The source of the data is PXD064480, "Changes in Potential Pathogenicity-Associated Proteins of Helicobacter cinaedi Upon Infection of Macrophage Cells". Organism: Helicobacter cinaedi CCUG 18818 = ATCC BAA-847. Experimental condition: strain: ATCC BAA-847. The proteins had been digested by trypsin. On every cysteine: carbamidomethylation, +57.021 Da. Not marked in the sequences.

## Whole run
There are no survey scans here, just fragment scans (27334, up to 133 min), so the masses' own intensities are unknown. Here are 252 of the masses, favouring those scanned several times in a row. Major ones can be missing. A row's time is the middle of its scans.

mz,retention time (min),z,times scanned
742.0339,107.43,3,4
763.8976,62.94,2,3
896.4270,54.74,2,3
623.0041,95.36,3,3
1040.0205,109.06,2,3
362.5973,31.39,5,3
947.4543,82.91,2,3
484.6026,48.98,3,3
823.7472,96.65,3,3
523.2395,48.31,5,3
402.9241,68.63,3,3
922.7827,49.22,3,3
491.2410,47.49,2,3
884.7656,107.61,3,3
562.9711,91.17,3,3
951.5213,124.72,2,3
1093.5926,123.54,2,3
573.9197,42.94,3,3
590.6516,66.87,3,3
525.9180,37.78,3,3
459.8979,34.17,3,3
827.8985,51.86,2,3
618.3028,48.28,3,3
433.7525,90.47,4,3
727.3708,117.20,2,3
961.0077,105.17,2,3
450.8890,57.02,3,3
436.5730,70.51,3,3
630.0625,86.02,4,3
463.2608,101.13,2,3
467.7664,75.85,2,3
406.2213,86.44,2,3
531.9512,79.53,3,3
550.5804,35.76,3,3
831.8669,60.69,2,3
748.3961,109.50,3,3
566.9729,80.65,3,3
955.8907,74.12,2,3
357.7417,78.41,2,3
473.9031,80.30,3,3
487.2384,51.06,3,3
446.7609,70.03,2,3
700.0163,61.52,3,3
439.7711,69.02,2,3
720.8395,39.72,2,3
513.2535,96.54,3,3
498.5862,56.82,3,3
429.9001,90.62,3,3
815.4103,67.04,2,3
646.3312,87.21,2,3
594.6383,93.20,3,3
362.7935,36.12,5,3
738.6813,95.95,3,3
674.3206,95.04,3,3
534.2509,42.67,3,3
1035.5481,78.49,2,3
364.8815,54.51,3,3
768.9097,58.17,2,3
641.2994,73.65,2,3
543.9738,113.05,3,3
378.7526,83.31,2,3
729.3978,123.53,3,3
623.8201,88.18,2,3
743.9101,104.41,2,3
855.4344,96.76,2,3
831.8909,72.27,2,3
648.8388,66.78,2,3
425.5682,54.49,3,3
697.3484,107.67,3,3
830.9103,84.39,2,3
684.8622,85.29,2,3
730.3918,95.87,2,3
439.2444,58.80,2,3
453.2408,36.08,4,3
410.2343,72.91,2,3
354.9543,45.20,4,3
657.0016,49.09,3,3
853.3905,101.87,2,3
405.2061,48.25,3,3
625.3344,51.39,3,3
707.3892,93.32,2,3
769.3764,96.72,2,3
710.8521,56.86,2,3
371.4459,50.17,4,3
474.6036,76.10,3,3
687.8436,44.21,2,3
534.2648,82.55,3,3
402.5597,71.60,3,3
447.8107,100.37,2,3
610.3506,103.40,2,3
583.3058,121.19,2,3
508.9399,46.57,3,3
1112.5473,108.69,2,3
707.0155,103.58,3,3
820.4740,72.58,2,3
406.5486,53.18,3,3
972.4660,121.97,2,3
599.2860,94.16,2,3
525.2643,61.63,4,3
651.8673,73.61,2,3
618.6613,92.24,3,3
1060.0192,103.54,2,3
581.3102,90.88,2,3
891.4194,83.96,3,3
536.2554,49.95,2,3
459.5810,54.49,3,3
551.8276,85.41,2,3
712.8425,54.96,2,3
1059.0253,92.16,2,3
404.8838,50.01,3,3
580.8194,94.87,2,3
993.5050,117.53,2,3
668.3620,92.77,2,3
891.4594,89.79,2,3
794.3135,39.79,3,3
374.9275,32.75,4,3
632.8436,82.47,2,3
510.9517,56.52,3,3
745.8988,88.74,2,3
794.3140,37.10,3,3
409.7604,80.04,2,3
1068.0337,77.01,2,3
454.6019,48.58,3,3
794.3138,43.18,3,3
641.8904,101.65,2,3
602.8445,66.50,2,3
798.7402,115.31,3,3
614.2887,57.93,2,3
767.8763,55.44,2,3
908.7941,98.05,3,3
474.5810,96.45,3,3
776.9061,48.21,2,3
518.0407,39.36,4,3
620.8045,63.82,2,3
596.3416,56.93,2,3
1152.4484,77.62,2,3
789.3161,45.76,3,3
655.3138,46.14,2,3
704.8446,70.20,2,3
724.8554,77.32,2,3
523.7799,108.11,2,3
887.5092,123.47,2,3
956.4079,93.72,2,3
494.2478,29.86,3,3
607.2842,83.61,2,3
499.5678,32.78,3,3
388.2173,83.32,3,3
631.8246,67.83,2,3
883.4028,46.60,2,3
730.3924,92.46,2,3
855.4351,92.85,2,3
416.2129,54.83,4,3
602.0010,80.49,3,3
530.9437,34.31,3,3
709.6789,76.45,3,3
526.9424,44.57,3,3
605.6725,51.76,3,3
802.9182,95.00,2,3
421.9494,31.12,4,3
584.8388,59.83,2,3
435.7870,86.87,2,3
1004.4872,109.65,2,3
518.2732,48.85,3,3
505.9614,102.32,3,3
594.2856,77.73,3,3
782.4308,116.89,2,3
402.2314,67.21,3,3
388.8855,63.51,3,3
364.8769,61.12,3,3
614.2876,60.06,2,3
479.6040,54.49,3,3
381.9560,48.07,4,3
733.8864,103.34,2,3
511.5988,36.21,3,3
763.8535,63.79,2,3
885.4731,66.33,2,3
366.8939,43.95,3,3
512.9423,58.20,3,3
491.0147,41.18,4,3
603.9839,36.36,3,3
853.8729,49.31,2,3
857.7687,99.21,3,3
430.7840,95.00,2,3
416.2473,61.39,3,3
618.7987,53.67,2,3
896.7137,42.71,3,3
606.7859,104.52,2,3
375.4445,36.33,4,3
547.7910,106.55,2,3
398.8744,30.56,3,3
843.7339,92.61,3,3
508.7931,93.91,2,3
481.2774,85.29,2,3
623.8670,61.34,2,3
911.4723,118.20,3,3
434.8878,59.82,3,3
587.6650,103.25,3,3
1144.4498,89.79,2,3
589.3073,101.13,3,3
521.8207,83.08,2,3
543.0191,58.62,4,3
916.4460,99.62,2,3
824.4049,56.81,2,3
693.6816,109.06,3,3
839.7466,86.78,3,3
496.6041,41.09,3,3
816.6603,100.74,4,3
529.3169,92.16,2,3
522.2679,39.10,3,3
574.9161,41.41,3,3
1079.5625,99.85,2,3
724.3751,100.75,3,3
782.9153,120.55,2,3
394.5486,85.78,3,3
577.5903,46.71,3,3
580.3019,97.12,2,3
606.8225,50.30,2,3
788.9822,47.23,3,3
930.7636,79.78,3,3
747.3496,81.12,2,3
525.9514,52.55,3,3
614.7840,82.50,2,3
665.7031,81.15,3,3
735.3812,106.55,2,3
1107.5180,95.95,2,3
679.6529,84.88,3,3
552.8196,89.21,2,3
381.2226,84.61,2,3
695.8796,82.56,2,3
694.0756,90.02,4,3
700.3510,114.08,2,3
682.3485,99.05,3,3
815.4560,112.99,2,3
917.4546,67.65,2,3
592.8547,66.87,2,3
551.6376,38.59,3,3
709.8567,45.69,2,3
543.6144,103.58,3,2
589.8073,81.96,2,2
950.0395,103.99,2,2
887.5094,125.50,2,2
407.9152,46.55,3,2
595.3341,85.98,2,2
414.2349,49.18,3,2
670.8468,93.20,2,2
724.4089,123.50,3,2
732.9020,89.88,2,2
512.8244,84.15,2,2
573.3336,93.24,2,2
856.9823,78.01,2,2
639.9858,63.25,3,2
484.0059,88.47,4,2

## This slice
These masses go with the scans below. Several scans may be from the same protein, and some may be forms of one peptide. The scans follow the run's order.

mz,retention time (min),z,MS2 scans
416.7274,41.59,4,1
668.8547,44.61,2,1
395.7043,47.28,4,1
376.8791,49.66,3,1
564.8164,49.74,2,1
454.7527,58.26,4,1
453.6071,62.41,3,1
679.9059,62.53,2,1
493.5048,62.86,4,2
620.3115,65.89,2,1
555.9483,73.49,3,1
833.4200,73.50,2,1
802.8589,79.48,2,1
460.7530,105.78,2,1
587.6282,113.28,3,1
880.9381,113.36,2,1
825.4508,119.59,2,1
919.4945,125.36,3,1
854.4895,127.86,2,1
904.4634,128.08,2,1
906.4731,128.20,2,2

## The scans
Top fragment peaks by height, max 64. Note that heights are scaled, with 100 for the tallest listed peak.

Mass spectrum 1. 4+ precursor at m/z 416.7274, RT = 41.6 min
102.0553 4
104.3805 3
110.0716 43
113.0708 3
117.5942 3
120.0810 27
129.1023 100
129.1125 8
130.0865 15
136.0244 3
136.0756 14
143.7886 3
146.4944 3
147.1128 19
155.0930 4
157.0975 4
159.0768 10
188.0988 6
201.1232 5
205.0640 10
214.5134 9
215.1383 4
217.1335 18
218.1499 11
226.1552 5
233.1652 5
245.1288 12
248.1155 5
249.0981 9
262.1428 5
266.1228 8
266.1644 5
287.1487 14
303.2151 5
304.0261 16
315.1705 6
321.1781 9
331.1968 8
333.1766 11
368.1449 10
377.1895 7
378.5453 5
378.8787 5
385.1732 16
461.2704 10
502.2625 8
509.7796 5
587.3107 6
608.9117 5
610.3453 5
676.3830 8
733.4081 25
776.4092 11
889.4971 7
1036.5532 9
Annotation:
y1 147.1128
y6 776.4092
y7 889.4971
y12++ 733.4081
y1-H2O 129.1023
y1-NH3 130.0865
Imm-E 102.0553
Imm-F 120.0810
Imm-R 129.1125
Sequences that fit:
  TPFVRSSLCVEIQK (prob. 65%)
  none of these (prob. 35%)

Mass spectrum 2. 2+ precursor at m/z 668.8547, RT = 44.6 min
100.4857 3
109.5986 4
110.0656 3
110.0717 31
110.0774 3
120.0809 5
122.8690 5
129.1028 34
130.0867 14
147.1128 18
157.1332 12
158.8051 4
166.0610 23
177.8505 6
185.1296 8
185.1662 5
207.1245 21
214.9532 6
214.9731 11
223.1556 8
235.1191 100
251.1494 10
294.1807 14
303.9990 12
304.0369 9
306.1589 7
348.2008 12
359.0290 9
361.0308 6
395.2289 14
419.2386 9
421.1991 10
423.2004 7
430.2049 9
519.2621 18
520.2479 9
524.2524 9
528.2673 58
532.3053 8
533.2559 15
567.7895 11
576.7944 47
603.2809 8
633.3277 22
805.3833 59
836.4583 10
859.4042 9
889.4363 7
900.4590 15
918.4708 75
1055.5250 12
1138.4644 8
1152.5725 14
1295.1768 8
Annotation:
y1 147.1128
y2 294.1807
y3 395.2289
y5 633.3277
y7 805.3833
y8 918.4708
y9 1055.5250
y9++ 528.2673
y10 1152.5725
y10++ 576.7944
b2 185.1296
b4 419.2386
y1-H2O 129.1028
y1-NH3 130.0867
y8-H2O 900.4590
y9-H2O++ 519.2621
y10-H2O++ 567.7895
a2 157.1332
int. PH-CO 207.1245
int. HL-CO 223.1556
int. PH 235.1191
int. HL 251.1494
int. PHL 348.2008
int. HLGD 423.2004
int. PHLGD 520.2479
Imm-H 110.0717
Imm-F 120.0809
Sequences that fit:
  LAPHLGDTHTFK (prob. 99%)

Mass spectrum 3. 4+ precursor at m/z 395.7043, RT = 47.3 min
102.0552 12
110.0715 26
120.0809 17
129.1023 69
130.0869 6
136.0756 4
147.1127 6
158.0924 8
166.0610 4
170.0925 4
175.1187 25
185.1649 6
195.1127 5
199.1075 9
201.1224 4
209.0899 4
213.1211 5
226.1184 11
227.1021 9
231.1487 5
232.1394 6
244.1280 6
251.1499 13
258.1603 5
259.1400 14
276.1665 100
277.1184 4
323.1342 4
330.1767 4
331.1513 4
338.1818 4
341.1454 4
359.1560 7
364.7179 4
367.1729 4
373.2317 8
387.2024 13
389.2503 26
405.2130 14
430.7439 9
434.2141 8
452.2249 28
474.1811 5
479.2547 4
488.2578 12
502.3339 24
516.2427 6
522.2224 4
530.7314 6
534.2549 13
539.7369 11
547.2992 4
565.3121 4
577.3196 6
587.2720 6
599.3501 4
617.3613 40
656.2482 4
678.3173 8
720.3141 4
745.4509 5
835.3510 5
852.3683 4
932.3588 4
Annotation: nothing assigned
Sequences that fit: not identified

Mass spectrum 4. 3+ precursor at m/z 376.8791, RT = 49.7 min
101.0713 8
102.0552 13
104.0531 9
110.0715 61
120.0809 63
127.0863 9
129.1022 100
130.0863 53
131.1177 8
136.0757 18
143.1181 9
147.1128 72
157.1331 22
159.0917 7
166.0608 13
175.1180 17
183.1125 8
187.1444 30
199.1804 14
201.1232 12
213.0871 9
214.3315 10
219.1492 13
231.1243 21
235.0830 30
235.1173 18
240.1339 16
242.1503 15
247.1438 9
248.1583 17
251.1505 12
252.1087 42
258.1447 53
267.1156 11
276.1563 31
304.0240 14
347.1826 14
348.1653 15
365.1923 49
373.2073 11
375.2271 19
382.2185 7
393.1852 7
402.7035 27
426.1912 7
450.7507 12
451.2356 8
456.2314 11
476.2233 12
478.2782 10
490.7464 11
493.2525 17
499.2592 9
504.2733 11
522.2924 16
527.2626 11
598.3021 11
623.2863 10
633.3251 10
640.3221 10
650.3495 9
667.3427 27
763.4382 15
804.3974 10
Annotation:
y1 147.1128
y2 276.1563
y3 375.2271
y4 522.2924
y5 650.3495
y6 763.4382
y6++ 382.2185
y7++ 450.7507
b3 365.1923
b4 478.2782
y1-H2O 129.1022
y1-NH3 130.0863
y2-H2O 258.1447
y4-H2O 504.2733
y5-NH3 633.3251
y8-NH3++ 499.2592
b3-H2O 347.1826
b3-NH3 348.1653
int. FV-CO 219.1492
int. LQ 242.1503
int. FV 247.1438
int. HL 251.1505
int. NH 252.1087
int. NHLQ 493.2525
Imm-Q 101.0713
Imm-E 102.0552
Imm-H 110.0715
Imm-F 120.0809
Sequences that fit:
  LNHLQFVEK selected as M+1 (prob. 99%)

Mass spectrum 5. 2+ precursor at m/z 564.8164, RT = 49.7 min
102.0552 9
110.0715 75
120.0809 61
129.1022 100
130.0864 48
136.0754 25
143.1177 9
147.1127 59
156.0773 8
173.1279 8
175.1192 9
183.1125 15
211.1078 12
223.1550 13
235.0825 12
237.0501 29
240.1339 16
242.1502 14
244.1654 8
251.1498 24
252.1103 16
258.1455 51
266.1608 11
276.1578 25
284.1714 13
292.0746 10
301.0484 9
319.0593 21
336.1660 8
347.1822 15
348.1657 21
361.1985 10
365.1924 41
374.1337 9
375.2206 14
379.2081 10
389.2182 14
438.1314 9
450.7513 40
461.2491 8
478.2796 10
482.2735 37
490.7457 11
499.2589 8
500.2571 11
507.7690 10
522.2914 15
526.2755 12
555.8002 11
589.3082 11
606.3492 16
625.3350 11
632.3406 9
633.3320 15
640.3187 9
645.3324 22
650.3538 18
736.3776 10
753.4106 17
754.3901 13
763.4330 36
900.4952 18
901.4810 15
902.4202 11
Annotation:
y1 147.1127
y2 276.1578
y3 375.2206
y4 522.2914
y5 650.3538
y6 763.4330
y7 900.4952
y7++ 450.7513
y8++ 507.7690
b3 365.1924
b4 478.2796
b6 753.4106
y1-H2O 129.1022
y1-NH3 130.0864
y2-H2O 258.1455
y5-H2O 632.3406
y5-NH3 633.3320
y8-NH3++ 499.2589
b2-NH3 211.1078
b3-H2O 347.1822
b3-NH3 348.1657
b4-NH3 461.2491
b5-NH3 589.3082
b6-NH3 736.3776
parent-NH3++ 555.8002
int. HL-CO 223.1550
int. LQ 242.1502
int. HL 251.1498
int. NH 252.1103
int. HLQ 379.2081
int. LQF 389.2182
int. HLQF 526.2755
Imm-E 102.0552
Imm-H 110.0715
Imm-F 120.0809
Sequences that fit:
  LNHLQFVEK selected as M+1 (prob. 99%)

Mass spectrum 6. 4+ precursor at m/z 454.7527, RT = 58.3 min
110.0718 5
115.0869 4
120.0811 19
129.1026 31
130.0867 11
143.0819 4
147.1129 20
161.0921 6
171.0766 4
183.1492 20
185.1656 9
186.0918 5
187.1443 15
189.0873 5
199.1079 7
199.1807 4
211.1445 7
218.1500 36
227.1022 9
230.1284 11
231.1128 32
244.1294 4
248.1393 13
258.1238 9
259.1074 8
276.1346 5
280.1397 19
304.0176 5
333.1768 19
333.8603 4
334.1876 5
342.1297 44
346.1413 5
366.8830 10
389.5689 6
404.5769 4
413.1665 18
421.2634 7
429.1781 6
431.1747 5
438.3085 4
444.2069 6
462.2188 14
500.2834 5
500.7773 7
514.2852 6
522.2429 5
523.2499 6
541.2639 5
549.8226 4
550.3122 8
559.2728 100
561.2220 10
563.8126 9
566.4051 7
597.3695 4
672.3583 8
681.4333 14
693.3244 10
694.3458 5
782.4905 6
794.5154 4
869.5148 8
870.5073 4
Annotation: nothing assigned
Sequences that fit: no peptide assigned

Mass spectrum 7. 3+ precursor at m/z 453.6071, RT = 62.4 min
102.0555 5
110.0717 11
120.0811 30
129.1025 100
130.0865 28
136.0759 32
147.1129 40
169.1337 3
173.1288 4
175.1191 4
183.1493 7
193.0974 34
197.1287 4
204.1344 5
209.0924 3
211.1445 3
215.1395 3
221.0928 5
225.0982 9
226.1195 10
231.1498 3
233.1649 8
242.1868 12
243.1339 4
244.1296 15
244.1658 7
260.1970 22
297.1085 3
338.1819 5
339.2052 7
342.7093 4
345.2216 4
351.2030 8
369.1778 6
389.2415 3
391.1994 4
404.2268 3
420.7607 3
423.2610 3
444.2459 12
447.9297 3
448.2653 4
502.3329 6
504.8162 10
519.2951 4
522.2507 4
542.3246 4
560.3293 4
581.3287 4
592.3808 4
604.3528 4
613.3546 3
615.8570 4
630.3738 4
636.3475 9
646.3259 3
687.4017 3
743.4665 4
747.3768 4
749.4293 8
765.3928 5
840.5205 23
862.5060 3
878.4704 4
Annotation:
y1 147.1129
y2 260.1970
y3 389.2415
y4 502.3329
y5 630.3738
y6 743.4665
y7 840.5205
y7++ 420.7607
y9++ 542.3246
y10++ 615.8570
b3 391.1994
b4 519.2951
y1-H2O 129.1025
y1-NH3 130.0865
y2-H2O 242.1868
y5-NH3 613.3546
parent-NH3+++ 447.9297
int. PLQ 339.2052
int. PLQLE 581.3287
Imm-E 102.0555
Imm-F 120.0811
parent-NH3+++ 13C 448.2653
Sequences that fit:
  KFDKPLQLELK (prob. 99%)

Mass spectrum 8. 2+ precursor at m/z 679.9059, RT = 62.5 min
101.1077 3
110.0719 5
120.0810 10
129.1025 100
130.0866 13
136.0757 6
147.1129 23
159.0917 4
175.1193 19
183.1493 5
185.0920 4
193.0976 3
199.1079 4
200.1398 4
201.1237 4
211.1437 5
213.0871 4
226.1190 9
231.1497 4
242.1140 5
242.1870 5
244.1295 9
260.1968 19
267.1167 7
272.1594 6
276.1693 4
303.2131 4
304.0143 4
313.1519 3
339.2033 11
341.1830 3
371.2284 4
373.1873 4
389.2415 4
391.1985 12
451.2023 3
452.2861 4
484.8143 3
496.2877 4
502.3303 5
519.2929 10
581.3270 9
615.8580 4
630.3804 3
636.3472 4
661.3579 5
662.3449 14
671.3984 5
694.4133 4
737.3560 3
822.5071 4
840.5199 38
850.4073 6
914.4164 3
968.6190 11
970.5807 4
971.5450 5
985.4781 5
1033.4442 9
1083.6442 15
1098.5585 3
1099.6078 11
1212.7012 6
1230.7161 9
The same neutral mass as scan 7, at another charge and at about the same time. Shared peaks include scan 7's b4, y1, y2, y3, y4, y5, y7 and y10++.
Annotation:
y1 147.1129
y2 260.1968
y3 389.2415
y4 502.3303
y5 630.3804
y7 840.5199
y8 968.6190
y8++ 484.8143
y9 1083.6442
y10 1230.7161
y10++ 615.8580
b2 276.1693
b3 391.1985
b4 519.2929
b8 970.5807
b9 1099.6078
b10 1212.7012
y1-H2O 129.1025
y1-NH3 130.0866
y2-H2O 242.1870
y3-H2O 371.2284
y7-H2O 822.5071
b3-H2O 373.1873
a1 101.1077
parent-NH3++ 671.3984
int. PL-CO 183.1493
int. PL 211.1437
int. DK 244.1295
int. PLQ 339.2033
int. DKP 341.1830
int. PLQL 452.2861
int. PLQLE 581.3270
int. PLQLEL 694.4133
Imm-F 120.0810
Sequences that fit:
  KFDKPLQLELK (prob. 99%)

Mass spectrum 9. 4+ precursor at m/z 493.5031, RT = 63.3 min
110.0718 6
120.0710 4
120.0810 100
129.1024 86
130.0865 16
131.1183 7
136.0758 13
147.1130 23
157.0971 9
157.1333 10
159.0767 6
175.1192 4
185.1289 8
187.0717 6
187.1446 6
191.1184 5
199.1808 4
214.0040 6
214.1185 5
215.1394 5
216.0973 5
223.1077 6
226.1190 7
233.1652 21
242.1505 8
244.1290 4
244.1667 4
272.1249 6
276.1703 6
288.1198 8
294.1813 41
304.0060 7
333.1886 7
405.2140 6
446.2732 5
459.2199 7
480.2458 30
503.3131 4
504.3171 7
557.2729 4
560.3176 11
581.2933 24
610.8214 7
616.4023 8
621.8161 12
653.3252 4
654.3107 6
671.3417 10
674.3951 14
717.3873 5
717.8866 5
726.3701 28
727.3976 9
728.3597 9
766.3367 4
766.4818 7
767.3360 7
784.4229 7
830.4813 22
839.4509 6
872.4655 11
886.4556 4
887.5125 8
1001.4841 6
Annotation: nothing assigned
Sequences that fit: unidentified

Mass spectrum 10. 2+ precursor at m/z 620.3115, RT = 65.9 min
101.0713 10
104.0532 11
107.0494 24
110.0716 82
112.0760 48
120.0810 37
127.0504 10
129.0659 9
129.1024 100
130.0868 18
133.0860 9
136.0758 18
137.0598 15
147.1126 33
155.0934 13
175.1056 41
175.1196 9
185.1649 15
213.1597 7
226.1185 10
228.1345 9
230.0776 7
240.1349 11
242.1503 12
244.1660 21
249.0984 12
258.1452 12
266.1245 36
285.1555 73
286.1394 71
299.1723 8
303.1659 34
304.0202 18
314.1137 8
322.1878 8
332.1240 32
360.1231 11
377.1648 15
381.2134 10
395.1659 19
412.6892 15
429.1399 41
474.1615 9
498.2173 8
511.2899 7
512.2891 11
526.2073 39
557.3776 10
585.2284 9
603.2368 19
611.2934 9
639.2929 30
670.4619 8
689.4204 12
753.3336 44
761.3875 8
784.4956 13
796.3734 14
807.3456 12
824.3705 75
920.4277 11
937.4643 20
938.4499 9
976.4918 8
Annotation: nothing assigned
Sequences that fit: no confident match

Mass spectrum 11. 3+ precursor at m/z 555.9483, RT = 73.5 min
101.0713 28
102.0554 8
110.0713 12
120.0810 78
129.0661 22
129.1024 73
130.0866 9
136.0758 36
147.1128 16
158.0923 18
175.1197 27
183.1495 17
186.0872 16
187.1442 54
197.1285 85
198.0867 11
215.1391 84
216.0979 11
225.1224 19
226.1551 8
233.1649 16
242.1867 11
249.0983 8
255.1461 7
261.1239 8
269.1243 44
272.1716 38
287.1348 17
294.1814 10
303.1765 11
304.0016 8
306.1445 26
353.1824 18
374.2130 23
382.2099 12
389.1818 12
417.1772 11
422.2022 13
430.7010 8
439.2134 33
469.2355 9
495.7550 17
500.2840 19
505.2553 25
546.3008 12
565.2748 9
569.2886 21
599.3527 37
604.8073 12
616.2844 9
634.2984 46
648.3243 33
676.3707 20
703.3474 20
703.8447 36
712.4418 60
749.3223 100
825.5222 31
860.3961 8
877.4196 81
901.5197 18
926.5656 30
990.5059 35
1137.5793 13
Annotation:
y1 175.1197
y2 303.1765
y3 374.2130
y4 505.2553
y5 634.2984
y6 749.3223
y7 877.4196
y7++ 439.2134
y8 990.5059
y8++ 495.7550
y9 1137.5793
y9++ 569.2886
y10++ 604.8073
y11++ 648.3243
y1-NH3 158.0923
y5-H2O 616.2844
y7-NH3 860.3961
y7-NH3++ 430.7010
y12-H2O++ 703.3474
y12-NH3++ 703.8447
b2-H2O 225.1224
b3-H2O 353.1824
a1 102.0554
a2 215.1391
int. QS-H2O 198.0867
int. QS 216.0979
int. LK 242.1867
int. SAF 306.1445
Imm-Q 101.0713
Imm-F 120.0810
Sequences that fit:
  EIQSAFLKDEMAQR (prob. 99%)
Probably mixed in: NATILVVEPR, 2+, precursor 556.33. Ions: b2 186.0872, y2 272.1716, b3 287.1348, y4 500.2840, y5 599.3527, y7 825.5222, y8 926.5656

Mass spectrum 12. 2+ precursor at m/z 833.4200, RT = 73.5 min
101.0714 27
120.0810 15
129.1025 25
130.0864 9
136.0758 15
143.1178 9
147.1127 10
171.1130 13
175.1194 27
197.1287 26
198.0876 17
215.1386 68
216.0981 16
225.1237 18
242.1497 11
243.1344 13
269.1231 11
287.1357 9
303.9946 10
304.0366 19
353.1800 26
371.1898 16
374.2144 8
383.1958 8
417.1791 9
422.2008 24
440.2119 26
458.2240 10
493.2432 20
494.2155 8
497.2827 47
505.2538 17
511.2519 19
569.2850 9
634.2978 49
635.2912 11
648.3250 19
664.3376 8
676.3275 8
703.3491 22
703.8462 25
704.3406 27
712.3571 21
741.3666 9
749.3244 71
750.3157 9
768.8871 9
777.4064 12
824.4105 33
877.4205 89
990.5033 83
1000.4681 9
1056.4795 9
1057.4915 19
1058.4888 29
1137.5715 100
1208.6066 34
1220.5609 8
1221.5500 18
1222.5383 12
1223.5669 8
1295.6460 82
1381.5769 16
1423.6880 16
The same neutral mass as scan 11, in a different charge state and at about the same time. Recurring here: scan 11's y4, y5, y6, y7, y8, y9, y9++ and y11++.
Annotation:
y1 175.1194
y3 374.2144
y4 505.2538
y5 634.2978
y6 749.3244
y7 877.4205
y8 990.5033
y9 1137.5715
y9++ 569.2850
y10 1208.6066
y11 1295.6460
y11++ 648.3250
y12 1423.6880
y12++ 712.3571
y13++ 768.8871
b2 243.1344
b3 371.1898
b4 458.2240
b6 676.3275
y12-H2O++ 703.3491
y12-NH3++ 703.8462
b2-H2O 225.1237
b3-H2O 353.1800
b4-H2O 440.2119
b5-H2O 511.2519
a2 215.1386
parent-H2O++ 824.4105
int. QS-H2O 198.0876
int. QS 216.0981
int. IQ 242.1497
int. QSA-H2O 269.1231
int. QSA 287.1357
Imm-Q 101.0714
Imm-F 120.0810
Sequences that fit:
  EIQSAFLKDEMAQR (prob. 99%)

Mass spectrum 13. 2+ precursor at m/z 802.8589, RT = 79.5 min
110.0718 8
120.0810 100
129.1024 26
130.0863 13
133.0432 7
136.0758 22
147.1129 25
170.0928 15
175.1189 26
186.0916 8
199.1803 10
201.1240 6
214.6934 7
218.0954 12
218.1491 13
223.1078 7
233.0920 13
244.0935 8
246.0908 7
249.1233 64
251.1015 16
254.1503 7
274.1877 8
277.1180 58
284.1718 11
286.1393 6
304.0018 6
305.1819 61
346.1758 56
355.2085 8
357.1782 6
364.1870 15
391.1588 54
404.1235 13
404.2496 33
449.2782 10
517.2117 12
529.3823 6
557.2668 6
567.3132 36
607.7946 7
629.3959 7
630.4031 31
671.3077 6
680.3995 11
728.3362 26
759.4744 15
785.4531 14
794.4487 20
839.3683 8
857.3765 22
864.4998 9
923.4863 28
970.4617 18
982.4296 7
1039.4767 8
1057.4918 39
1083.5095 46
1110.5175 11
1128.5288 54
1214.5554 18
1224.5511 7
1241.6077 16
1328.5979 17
Annotation:
y1 147.1129
y2 218.1491
y3 305.1819
y4 404.2496
y5 567.3132
y6 680.3995
y7 794.4487
y8 923.4863
y9 1083.5095
y10 1214.5554
y11 1328.5979
b2 277.1180
b3 391.1588
y1-H2O 129.1024
y1-NH3 130.0863
y2-NH3 201.1240
a2 249.1233
int. NM-CO 218.0954
int. EN 244.0935
int. NM 246.0908
int. ENL 357.1782
int. CEN 404.1235
Imm-F 120.0810
Imm-C(cam) 133.0432
Imm-Y 136.0758
Sequences that fit:
  FENMCENLYVSAK (prob. 99%)
Probably mixed in: YSLIASLEGNSDAHK, 2+, precursor 802.90. Ions: b2 251.1015, y2 284.1718, y3 355.2085, b3 364.1870, y5 557.2668, y6 671.3077, y7 728.3362, y8 857.3765, y9 970.4617, y10 1057.4918, y11 1128.5288, y12 1241.6077

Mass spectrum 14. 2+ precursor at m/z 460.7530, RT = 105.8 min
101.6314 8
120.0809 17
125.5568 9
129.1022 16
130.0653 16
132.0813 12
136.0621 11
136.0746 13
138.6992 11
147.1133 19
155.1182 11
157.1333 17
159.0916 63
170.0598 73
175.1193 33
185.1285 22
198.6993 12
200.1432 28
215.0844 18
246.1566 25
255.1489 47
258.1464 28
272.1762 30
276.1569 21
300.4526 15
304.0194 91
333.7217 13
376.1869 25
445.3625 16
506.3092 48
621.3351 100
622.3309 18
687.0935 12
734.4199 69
Annotation:
y1 175.1193
y2 246.1566
y4 506.3092
y5 621.3351
y6 734.4199
a2 272.1762
int. LDF 376.1869
Imm-F 120.0809
Imm-W 159.0916
Sequences that fit:
  WLDFIAR (prob. 99%)

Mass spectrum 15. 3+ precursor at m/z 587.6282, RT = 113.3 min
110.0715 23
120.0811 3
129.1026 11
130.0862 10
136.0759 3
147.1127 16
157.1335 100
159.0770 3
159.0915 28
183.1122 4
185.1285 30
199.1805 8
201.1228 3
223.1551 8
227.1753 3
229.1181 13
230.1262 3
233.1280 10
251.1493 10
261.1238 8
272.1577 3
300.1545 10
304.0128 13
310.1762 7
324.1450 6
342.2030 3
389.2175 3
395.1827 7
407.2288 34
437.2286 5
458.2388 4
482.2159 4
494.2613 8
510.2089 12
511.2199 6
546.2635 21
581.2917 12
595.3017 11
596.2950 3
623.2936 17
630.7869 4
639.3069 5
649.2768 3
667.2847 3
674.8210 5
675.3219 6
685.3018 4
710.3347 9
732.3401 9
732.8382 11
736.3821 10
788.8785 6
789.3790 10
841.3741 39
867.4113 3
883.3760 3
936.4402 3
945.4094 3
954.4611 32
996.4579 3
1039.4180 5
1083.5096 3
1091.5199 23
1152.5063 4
Annotation:
y1 147.1127
y2 310.1762
y3 407.2288
y4 494.2613
y5 581.2917
y6 710.3347
y7 841.3741
y8 954.4611
y9 1091.5199
y9++ 546.2635
y10++ 639.3069
y11++ 674.8210
y12++ 732.3401
y13++ 788.8785
b2 185.1285
y1-H2O 129.1026
y1-NH3 130.0862
y3-H2O 389.2175
y10-NH3++ 630.7869
a2 157.1335
int. LL-CO 199.1805
int. LD-CO 201.1228
int. HI-CO 223.1551
int. LL 227.1753
int. LD 229.1181
int. PY-CO 233.1280
int. HI 251.1493
int. PY 261.1238
int. LDA 300.1545
int. WH 324.1450
int. LLD 342.2030
int. AWH 395.1827
int. WHI 437.2286
int. DAWH 510.2089
Imm-H 110.0715
Imm-Y 136.0759
Imm-W 159.0915
y11++ 13C 675.3219
y12++ 13C 732.8382
y13++ 13C 789.3790
Sequences that fit:
  ALLDAWHIMESSPYK (prob. 99%)

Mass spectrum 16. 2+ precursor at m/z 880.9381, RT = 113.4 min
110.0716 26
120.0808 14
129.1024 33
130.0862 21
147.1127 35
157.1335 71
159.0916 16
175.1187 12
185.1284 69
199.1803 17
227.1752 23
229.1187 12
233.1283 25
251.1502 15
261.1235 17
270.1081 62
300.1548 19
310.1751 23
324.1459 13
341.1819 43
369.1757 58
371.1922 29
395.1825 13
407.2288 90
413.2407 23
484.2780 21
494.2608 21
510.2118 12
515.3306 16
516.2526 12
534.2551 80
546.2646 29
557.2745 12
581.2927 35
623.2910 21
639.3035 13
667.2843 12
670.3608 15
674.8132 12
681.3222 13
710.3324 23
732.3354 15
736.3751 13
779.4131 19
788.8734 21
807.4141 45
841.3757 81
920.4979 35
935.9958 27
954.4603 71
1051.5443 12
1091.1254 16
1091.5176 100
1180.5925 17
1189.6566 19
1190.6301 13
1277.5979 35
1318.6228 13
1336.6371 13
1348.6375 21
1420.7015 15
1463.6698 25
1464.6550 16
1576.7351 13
Same neutral mass as scan 15, in a different charge state and at about the same time. Recurring here: that scan's y7, y8, y9, y9++, y10++, y11++, y12++ and y13++.
Annotation:
y1 147.1127
y2 310.1751
y3 407.2288
y4 494.2608
y5 581.2927
y6 710.3324
y7 841.3757
y8 954.4603
y9 1091.5176
y9++ 546.2646
y10 1277.5979
y10++ 639.3035
y11 1348.6375
y11++ 674.8132
y12 1463.6698
y12++ 732.3354
y13 1576.7351
y13++ 788.8734
b2 185.1284
b4 413.2407
b5 484.2780
b6 670.3608
b7 807.4141
b8 920.4979
b9 1051.5443
b10 1180.5925
y1-H2O 129.1024
y1-NH3 130.0862
b12-H2O 1336.6371
a2 157.1335
int. LL-CO 199.1803
int. LL 227.1752
int. LD 229.1187
int. PY-CO 233.1283
int. HI 251.1502
int. PY 261.1235
int. LDA 300.1548
int. WH 324.1459
int. AWH 395.1825
int. DAWH 510.2118
Imm-H 110.0716
Imm-W 159.0916
Sequences that fit:
  ALLDAWHIMESSPYK (prob. 99%)

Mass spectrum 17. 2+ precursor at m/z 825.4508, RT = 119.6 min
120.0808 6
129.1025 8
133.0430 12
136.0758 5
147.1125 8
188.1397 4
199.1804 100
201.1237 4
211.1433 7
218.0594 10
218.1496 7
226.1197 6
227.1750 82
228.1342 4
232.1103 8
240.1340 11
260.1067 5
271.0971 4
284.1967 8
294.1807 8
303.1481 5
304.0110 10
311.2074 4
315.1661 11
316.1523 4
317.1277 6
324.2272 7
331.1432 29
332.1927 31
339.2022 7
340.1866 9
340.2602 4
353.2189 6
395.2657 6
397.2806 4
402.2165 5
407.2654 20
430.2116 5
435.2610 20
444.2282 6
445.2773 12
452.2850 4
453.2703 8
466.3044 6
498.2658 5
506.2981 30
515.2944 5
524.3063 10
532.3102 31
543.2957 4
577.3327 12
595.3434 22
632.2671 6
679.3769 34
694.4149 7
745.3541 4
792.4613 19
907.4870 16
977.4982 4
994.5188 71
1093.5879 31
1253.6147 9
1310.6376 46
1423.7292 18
Annotation:
y1 147.1125
y2 218.1496
y3 332.1927
y4 445.2773
y5 532.3102
y6 679.3769
y7 792.4613
y8 907.4870
y9 994.5188
y10 1093.5879
y11 1253.6147
y12 1310.6376
y13 1423.7292
b2 227.1750
b3 340.2602
b4 397.2806
y1-H2O 129.1025
y2-NH3 201.1237
y3-NH3 315.1661
y9-NH3 977.4982
a2 199.1804
int. GC 218.0594
int. IN 228.1342
int. CV-CO 232.1103
int. CV 260.1067
int. LLG 284.1967
int. SDI 316.1523
int. GCV 317.1277
int. LGC 331.1432
int. LGCV 430.2116
int. LLGC 444.2282
Imm-F 120.0808
Imm-C(cam) 133.0430
Sequences that fit:
  LLLGCVSDIFSINAK (prob. 99%)

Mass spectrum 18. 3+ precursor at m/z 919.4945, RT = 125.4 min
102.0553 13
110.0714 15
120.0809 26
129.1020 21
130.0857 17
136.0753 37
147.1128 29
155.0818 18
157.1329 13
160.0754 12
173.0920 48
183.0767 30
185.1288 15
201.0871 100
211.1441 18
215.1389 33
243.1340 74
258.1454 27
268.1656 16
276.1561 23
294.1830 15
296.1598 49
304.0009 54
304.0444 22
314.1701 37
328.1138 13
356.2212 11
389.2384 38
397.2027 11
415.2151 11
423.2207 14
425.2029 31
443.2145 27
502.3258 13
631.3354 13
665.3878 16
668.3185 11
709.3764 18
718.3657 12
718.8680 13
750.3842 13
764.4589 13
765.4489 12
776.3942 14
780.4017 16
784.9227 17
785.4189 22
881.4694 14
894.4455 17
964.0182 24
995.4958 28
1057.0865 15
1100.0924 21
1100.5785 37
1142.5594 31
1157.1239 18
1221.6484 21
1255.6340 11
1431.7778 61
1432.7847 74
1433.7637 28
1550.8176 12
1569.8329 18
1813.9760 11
Annotation:
y1 147.1128
y2 276.1561
y3 389.2384
y4 502.3258
y5 665.3878
y6 764.4589
y12 1431.7778
y13++ 784.9227
y19++ 1100.0924
b2 201.0871
b3 314.1701
b4 443.2145
y1-H2O 129.1020
y1-NH3 130.0857
y2-H2O 258.1454
y13-H2O 1550.8176
b2-H2O 183.0767
b3-H2O 296.1598
b4-H2O 425.2029
a1 102.0553
a2 173.0920
int. AL-CO 157.1329
int. AL 185.1288
int. LE-CO 215.1389
int. LE 243.1340
int. LEL 356.2212
Imm-H 110.0714
Imm-Y 136.0753
y13++ 13C 785.4189
y12 13C 1432.7847
Sequences that fit:
  EALELSSVLLMHPENLVDVYLLEK selected as M+2 (prob. 50%)
  EALELSSVLLMHPEN[+0.9840]LVDVYLLEK selected as M+1 (prob. 45%)

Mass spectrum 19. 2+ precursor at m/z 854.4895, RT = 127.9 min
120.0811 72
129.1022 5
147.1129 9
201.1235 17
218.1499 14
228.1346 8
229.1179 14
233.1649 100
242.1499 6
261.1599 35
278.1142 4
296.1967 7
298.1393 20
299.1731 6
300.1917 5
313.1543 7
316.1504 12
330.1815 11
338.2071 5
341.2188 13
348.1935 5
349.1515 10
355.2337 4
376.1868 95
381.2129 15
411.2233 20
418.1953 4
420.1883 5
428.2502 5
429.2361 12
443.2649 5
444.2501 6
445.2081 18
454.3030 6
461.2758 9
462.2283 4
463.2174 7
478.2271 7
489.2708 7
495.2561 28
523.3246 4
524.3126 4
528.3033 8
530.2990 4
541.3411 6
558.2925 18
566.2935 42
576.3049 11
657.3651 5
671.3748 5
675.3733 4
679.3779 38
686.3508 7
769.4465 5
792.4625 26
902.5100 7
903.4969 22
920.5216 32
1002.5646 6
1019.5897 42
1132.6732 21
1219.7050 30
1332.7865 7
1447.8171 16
Annotation:
y1 147.1129
y2 218.1499
y3 381.2129
y4 495.2561
y5 566.2935
y6 679.3779
y7 792.4625
y8 920.5216
y9 1019.5897
y10 1132.6732
y11 1219.7050
y12 1332.7865
y13 1447.8171
b2 261.1599
b3 376.1868
b4 489.2708
b5 576.3049
y1-H2O 129.1022
y2-NH3 201.1235
y4-NH3 478.2271
y8-NH3 903.4969
y9-NH3 1002.5646
b5-H2O 558.2925
b6-H2O 671.3748
a2 233.1649
a3 348.1935
a4 461.2758
int. VQ 228.1346
int. ID 229.1179
int. QI 242.1499
int. NY 278.1142
int. DLS-H2O 298.1393
int. LAN 299.1731
int. SLV 300.1917
int. DLS 316.1504
int. LVQ 341.2188
int. ANY 349.1515
int. QIL 355.2337
int. ANYA 420.1883
int. SLVQ 428.2502
int. IDLS 429.2361
int. LVQI 454.3030
Imm-F 120.0811
Sequences that fit:
  FIDLSLVQILANYAK (prob. 99%)

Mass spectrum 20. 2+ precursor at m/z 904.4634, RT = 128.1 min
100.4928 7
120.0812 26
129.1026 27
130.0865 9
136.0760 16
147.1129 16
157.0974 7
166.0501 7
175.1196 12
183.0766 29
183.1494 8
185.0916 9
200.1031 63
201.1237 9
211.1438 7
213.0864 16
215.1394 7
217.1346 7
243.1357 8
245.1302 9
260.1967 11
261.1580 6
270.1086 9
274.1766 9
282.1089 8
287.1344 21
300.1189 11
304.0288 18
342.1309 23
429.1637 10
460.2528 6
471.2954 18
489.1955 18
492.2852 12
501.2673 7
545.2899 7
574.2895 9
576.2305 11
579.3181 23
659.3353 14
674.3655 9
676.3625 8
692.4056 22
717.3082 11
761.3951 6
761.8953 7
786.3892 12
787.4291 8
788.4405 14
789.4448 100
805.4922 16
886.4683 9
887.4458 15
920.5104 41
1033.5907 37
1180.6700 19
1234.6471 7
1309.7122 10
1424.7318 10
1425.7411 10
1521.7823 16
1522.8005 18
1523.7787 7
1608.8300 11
Annotation:
y1 147.1129
y2 260.1967
y4 492.2852
y5 579.3181
y6 692.4056
y7 805.4922
y8 920.5104
y9 1033.5907
y10 1180.6700
y11 1309.7122
y12 1424.7318
y13 1521.7823
y13++ 761.3951
y14 1608.8300
b2 200.1031
b3 287.1344
y1-H2O 129.1026
y1-NH3 130.0865
b2-NH3 183.0766
b3-NH3 270.1086
int. SP-CO 157.0974
int. SP 185.0916
int. LS 201.1237
int. PD 213.0864
int. ML 245.1302
int. FI 261.1580
int. SPD-H2O 282.1089
int. SPD 300.1189
int. PDE 342.1309
int. SPDE 429.1637
int. PDEF 489.1955
int. PDEFID 717.3082
Imm-F 120.0812
y13++ 13C 761.8953
y12 13C 1425.7411
Sequences that fit:
  AQSPDEFIDILSTMLK (prob. 99%)

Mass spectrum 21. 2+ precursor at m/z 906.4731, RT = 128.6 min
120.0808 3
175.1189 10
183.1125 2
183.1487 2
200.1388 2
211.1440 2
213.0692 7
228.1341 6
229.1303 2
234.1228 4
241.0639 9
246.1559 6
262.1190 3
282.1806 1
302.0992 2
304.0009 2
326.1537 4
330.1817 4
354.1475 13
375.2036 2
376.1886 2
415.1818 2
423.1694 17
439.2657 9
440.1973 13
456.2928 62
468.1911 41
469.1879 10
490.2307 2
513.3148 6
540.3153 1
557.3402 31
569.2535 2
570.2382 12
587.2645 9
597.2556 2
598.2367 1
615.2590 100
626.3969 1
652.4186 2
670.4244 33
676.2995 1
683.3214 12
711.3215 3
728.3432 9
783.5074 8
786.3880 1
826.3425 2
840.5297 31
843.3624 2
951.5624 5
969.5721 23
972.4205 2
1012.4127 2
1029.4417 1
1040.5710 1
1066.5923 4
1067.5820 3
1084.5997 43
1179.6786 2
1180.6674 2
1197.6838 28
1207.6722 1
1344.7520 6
Annotation: nothing assigned
Sequences that fit: unassigned

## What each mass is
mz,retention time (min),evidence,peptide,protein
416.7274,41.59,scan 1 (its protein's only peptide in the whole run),TPFVRSSLCVEIQK (uncertain),"Uncharacterized protein (A0AAI8MNM9), if the peptide is right (rests on one peptide)"
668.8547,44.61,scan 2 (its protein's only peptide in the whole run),LAPHLGDTHTFK,Thiamine-phosphate pyrophosphorylase (A0AAI8QHY1) (rests on one peptide)
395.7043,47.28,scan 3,no label,-
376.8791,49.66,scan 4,LNHLQFVEK selected as M+1,GGDEF domain-containing protein (A0AAI8MPD5)
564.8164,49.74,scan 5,LNHLQFVEK selected as M+1,GGDEF domain-containing protein (A0AAI8MPD5)
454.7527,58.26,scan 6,no label,-
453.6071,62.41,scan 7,KFDKPLQLELK,GGDEF domain-containing protein (A0AAI8MPD5)
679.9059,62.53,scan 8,KFDKPLQLELK,GGDEF domain-containing protein (A0AAI8MPD5)
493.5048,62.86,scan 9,no label,-
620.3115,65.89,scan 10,no label,-
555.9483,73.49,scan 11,EIQSAFLKDEMAQR,GGDEF domain-containing protein (A0AAI8MPD5)
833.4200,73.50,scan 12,EIQSAFLKDEMAQR,GGDEF domain-containing protein (A0AAI8MPD5)
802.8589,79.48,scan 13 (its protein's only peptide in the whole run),FENMCENLYVSAK,Molybdopterin-guanine dinucleotide biosynthesis protein (A0AAI8MKU6) (rests on one peptide)
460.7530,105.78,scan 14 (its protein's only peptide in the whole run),WLDFIAR,Radical SAM domain-containing protein (A0AAI8QH73) (rests on one peptide)
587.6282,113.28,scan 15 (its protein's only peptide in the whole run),ALLDAWHIMESSPYK,Uncharacterized protein (A0AAI8MJR9) (rests on one peptide)
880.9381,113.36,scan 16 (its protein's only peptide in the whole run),ALLDAWHIMESSPYK,Uncharacterized protein (A0AAI8MJR9) (rests on one peptide)
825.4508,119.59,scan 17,LLLGCVSDIFSINAK,GGDEF domain-containing protein (A0AAI8MPD5)
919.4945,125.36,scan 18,EALELSSVLLMHPENLVDVYLLEK selected as M+2 (uncertain),GGDEF domain-containing protein (A0AAI8MPD5)
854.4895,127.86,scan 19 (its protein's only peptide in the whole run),FIDLSLVQILANYAK,YGGT family protein (A0AAI8QFJ8) (rests on one peptide)
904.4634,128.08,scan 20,AQSPDEFIDILSTMLK,GGDEF domain-containing protein (A0AAI8MPD5)
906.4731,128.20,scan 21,no label,-

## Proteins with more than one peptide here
- Scans 4, 5, 7, 8, 11, 12, 17, 18 and 20: 6 peptides of GGDEF domain-containing protein (HCBAA847_1387, A0AAI8MPD5). These scans cover residues 58-68, 70-85, 105-119, 180-203, 212-225 and 232-240 of its 352 residues.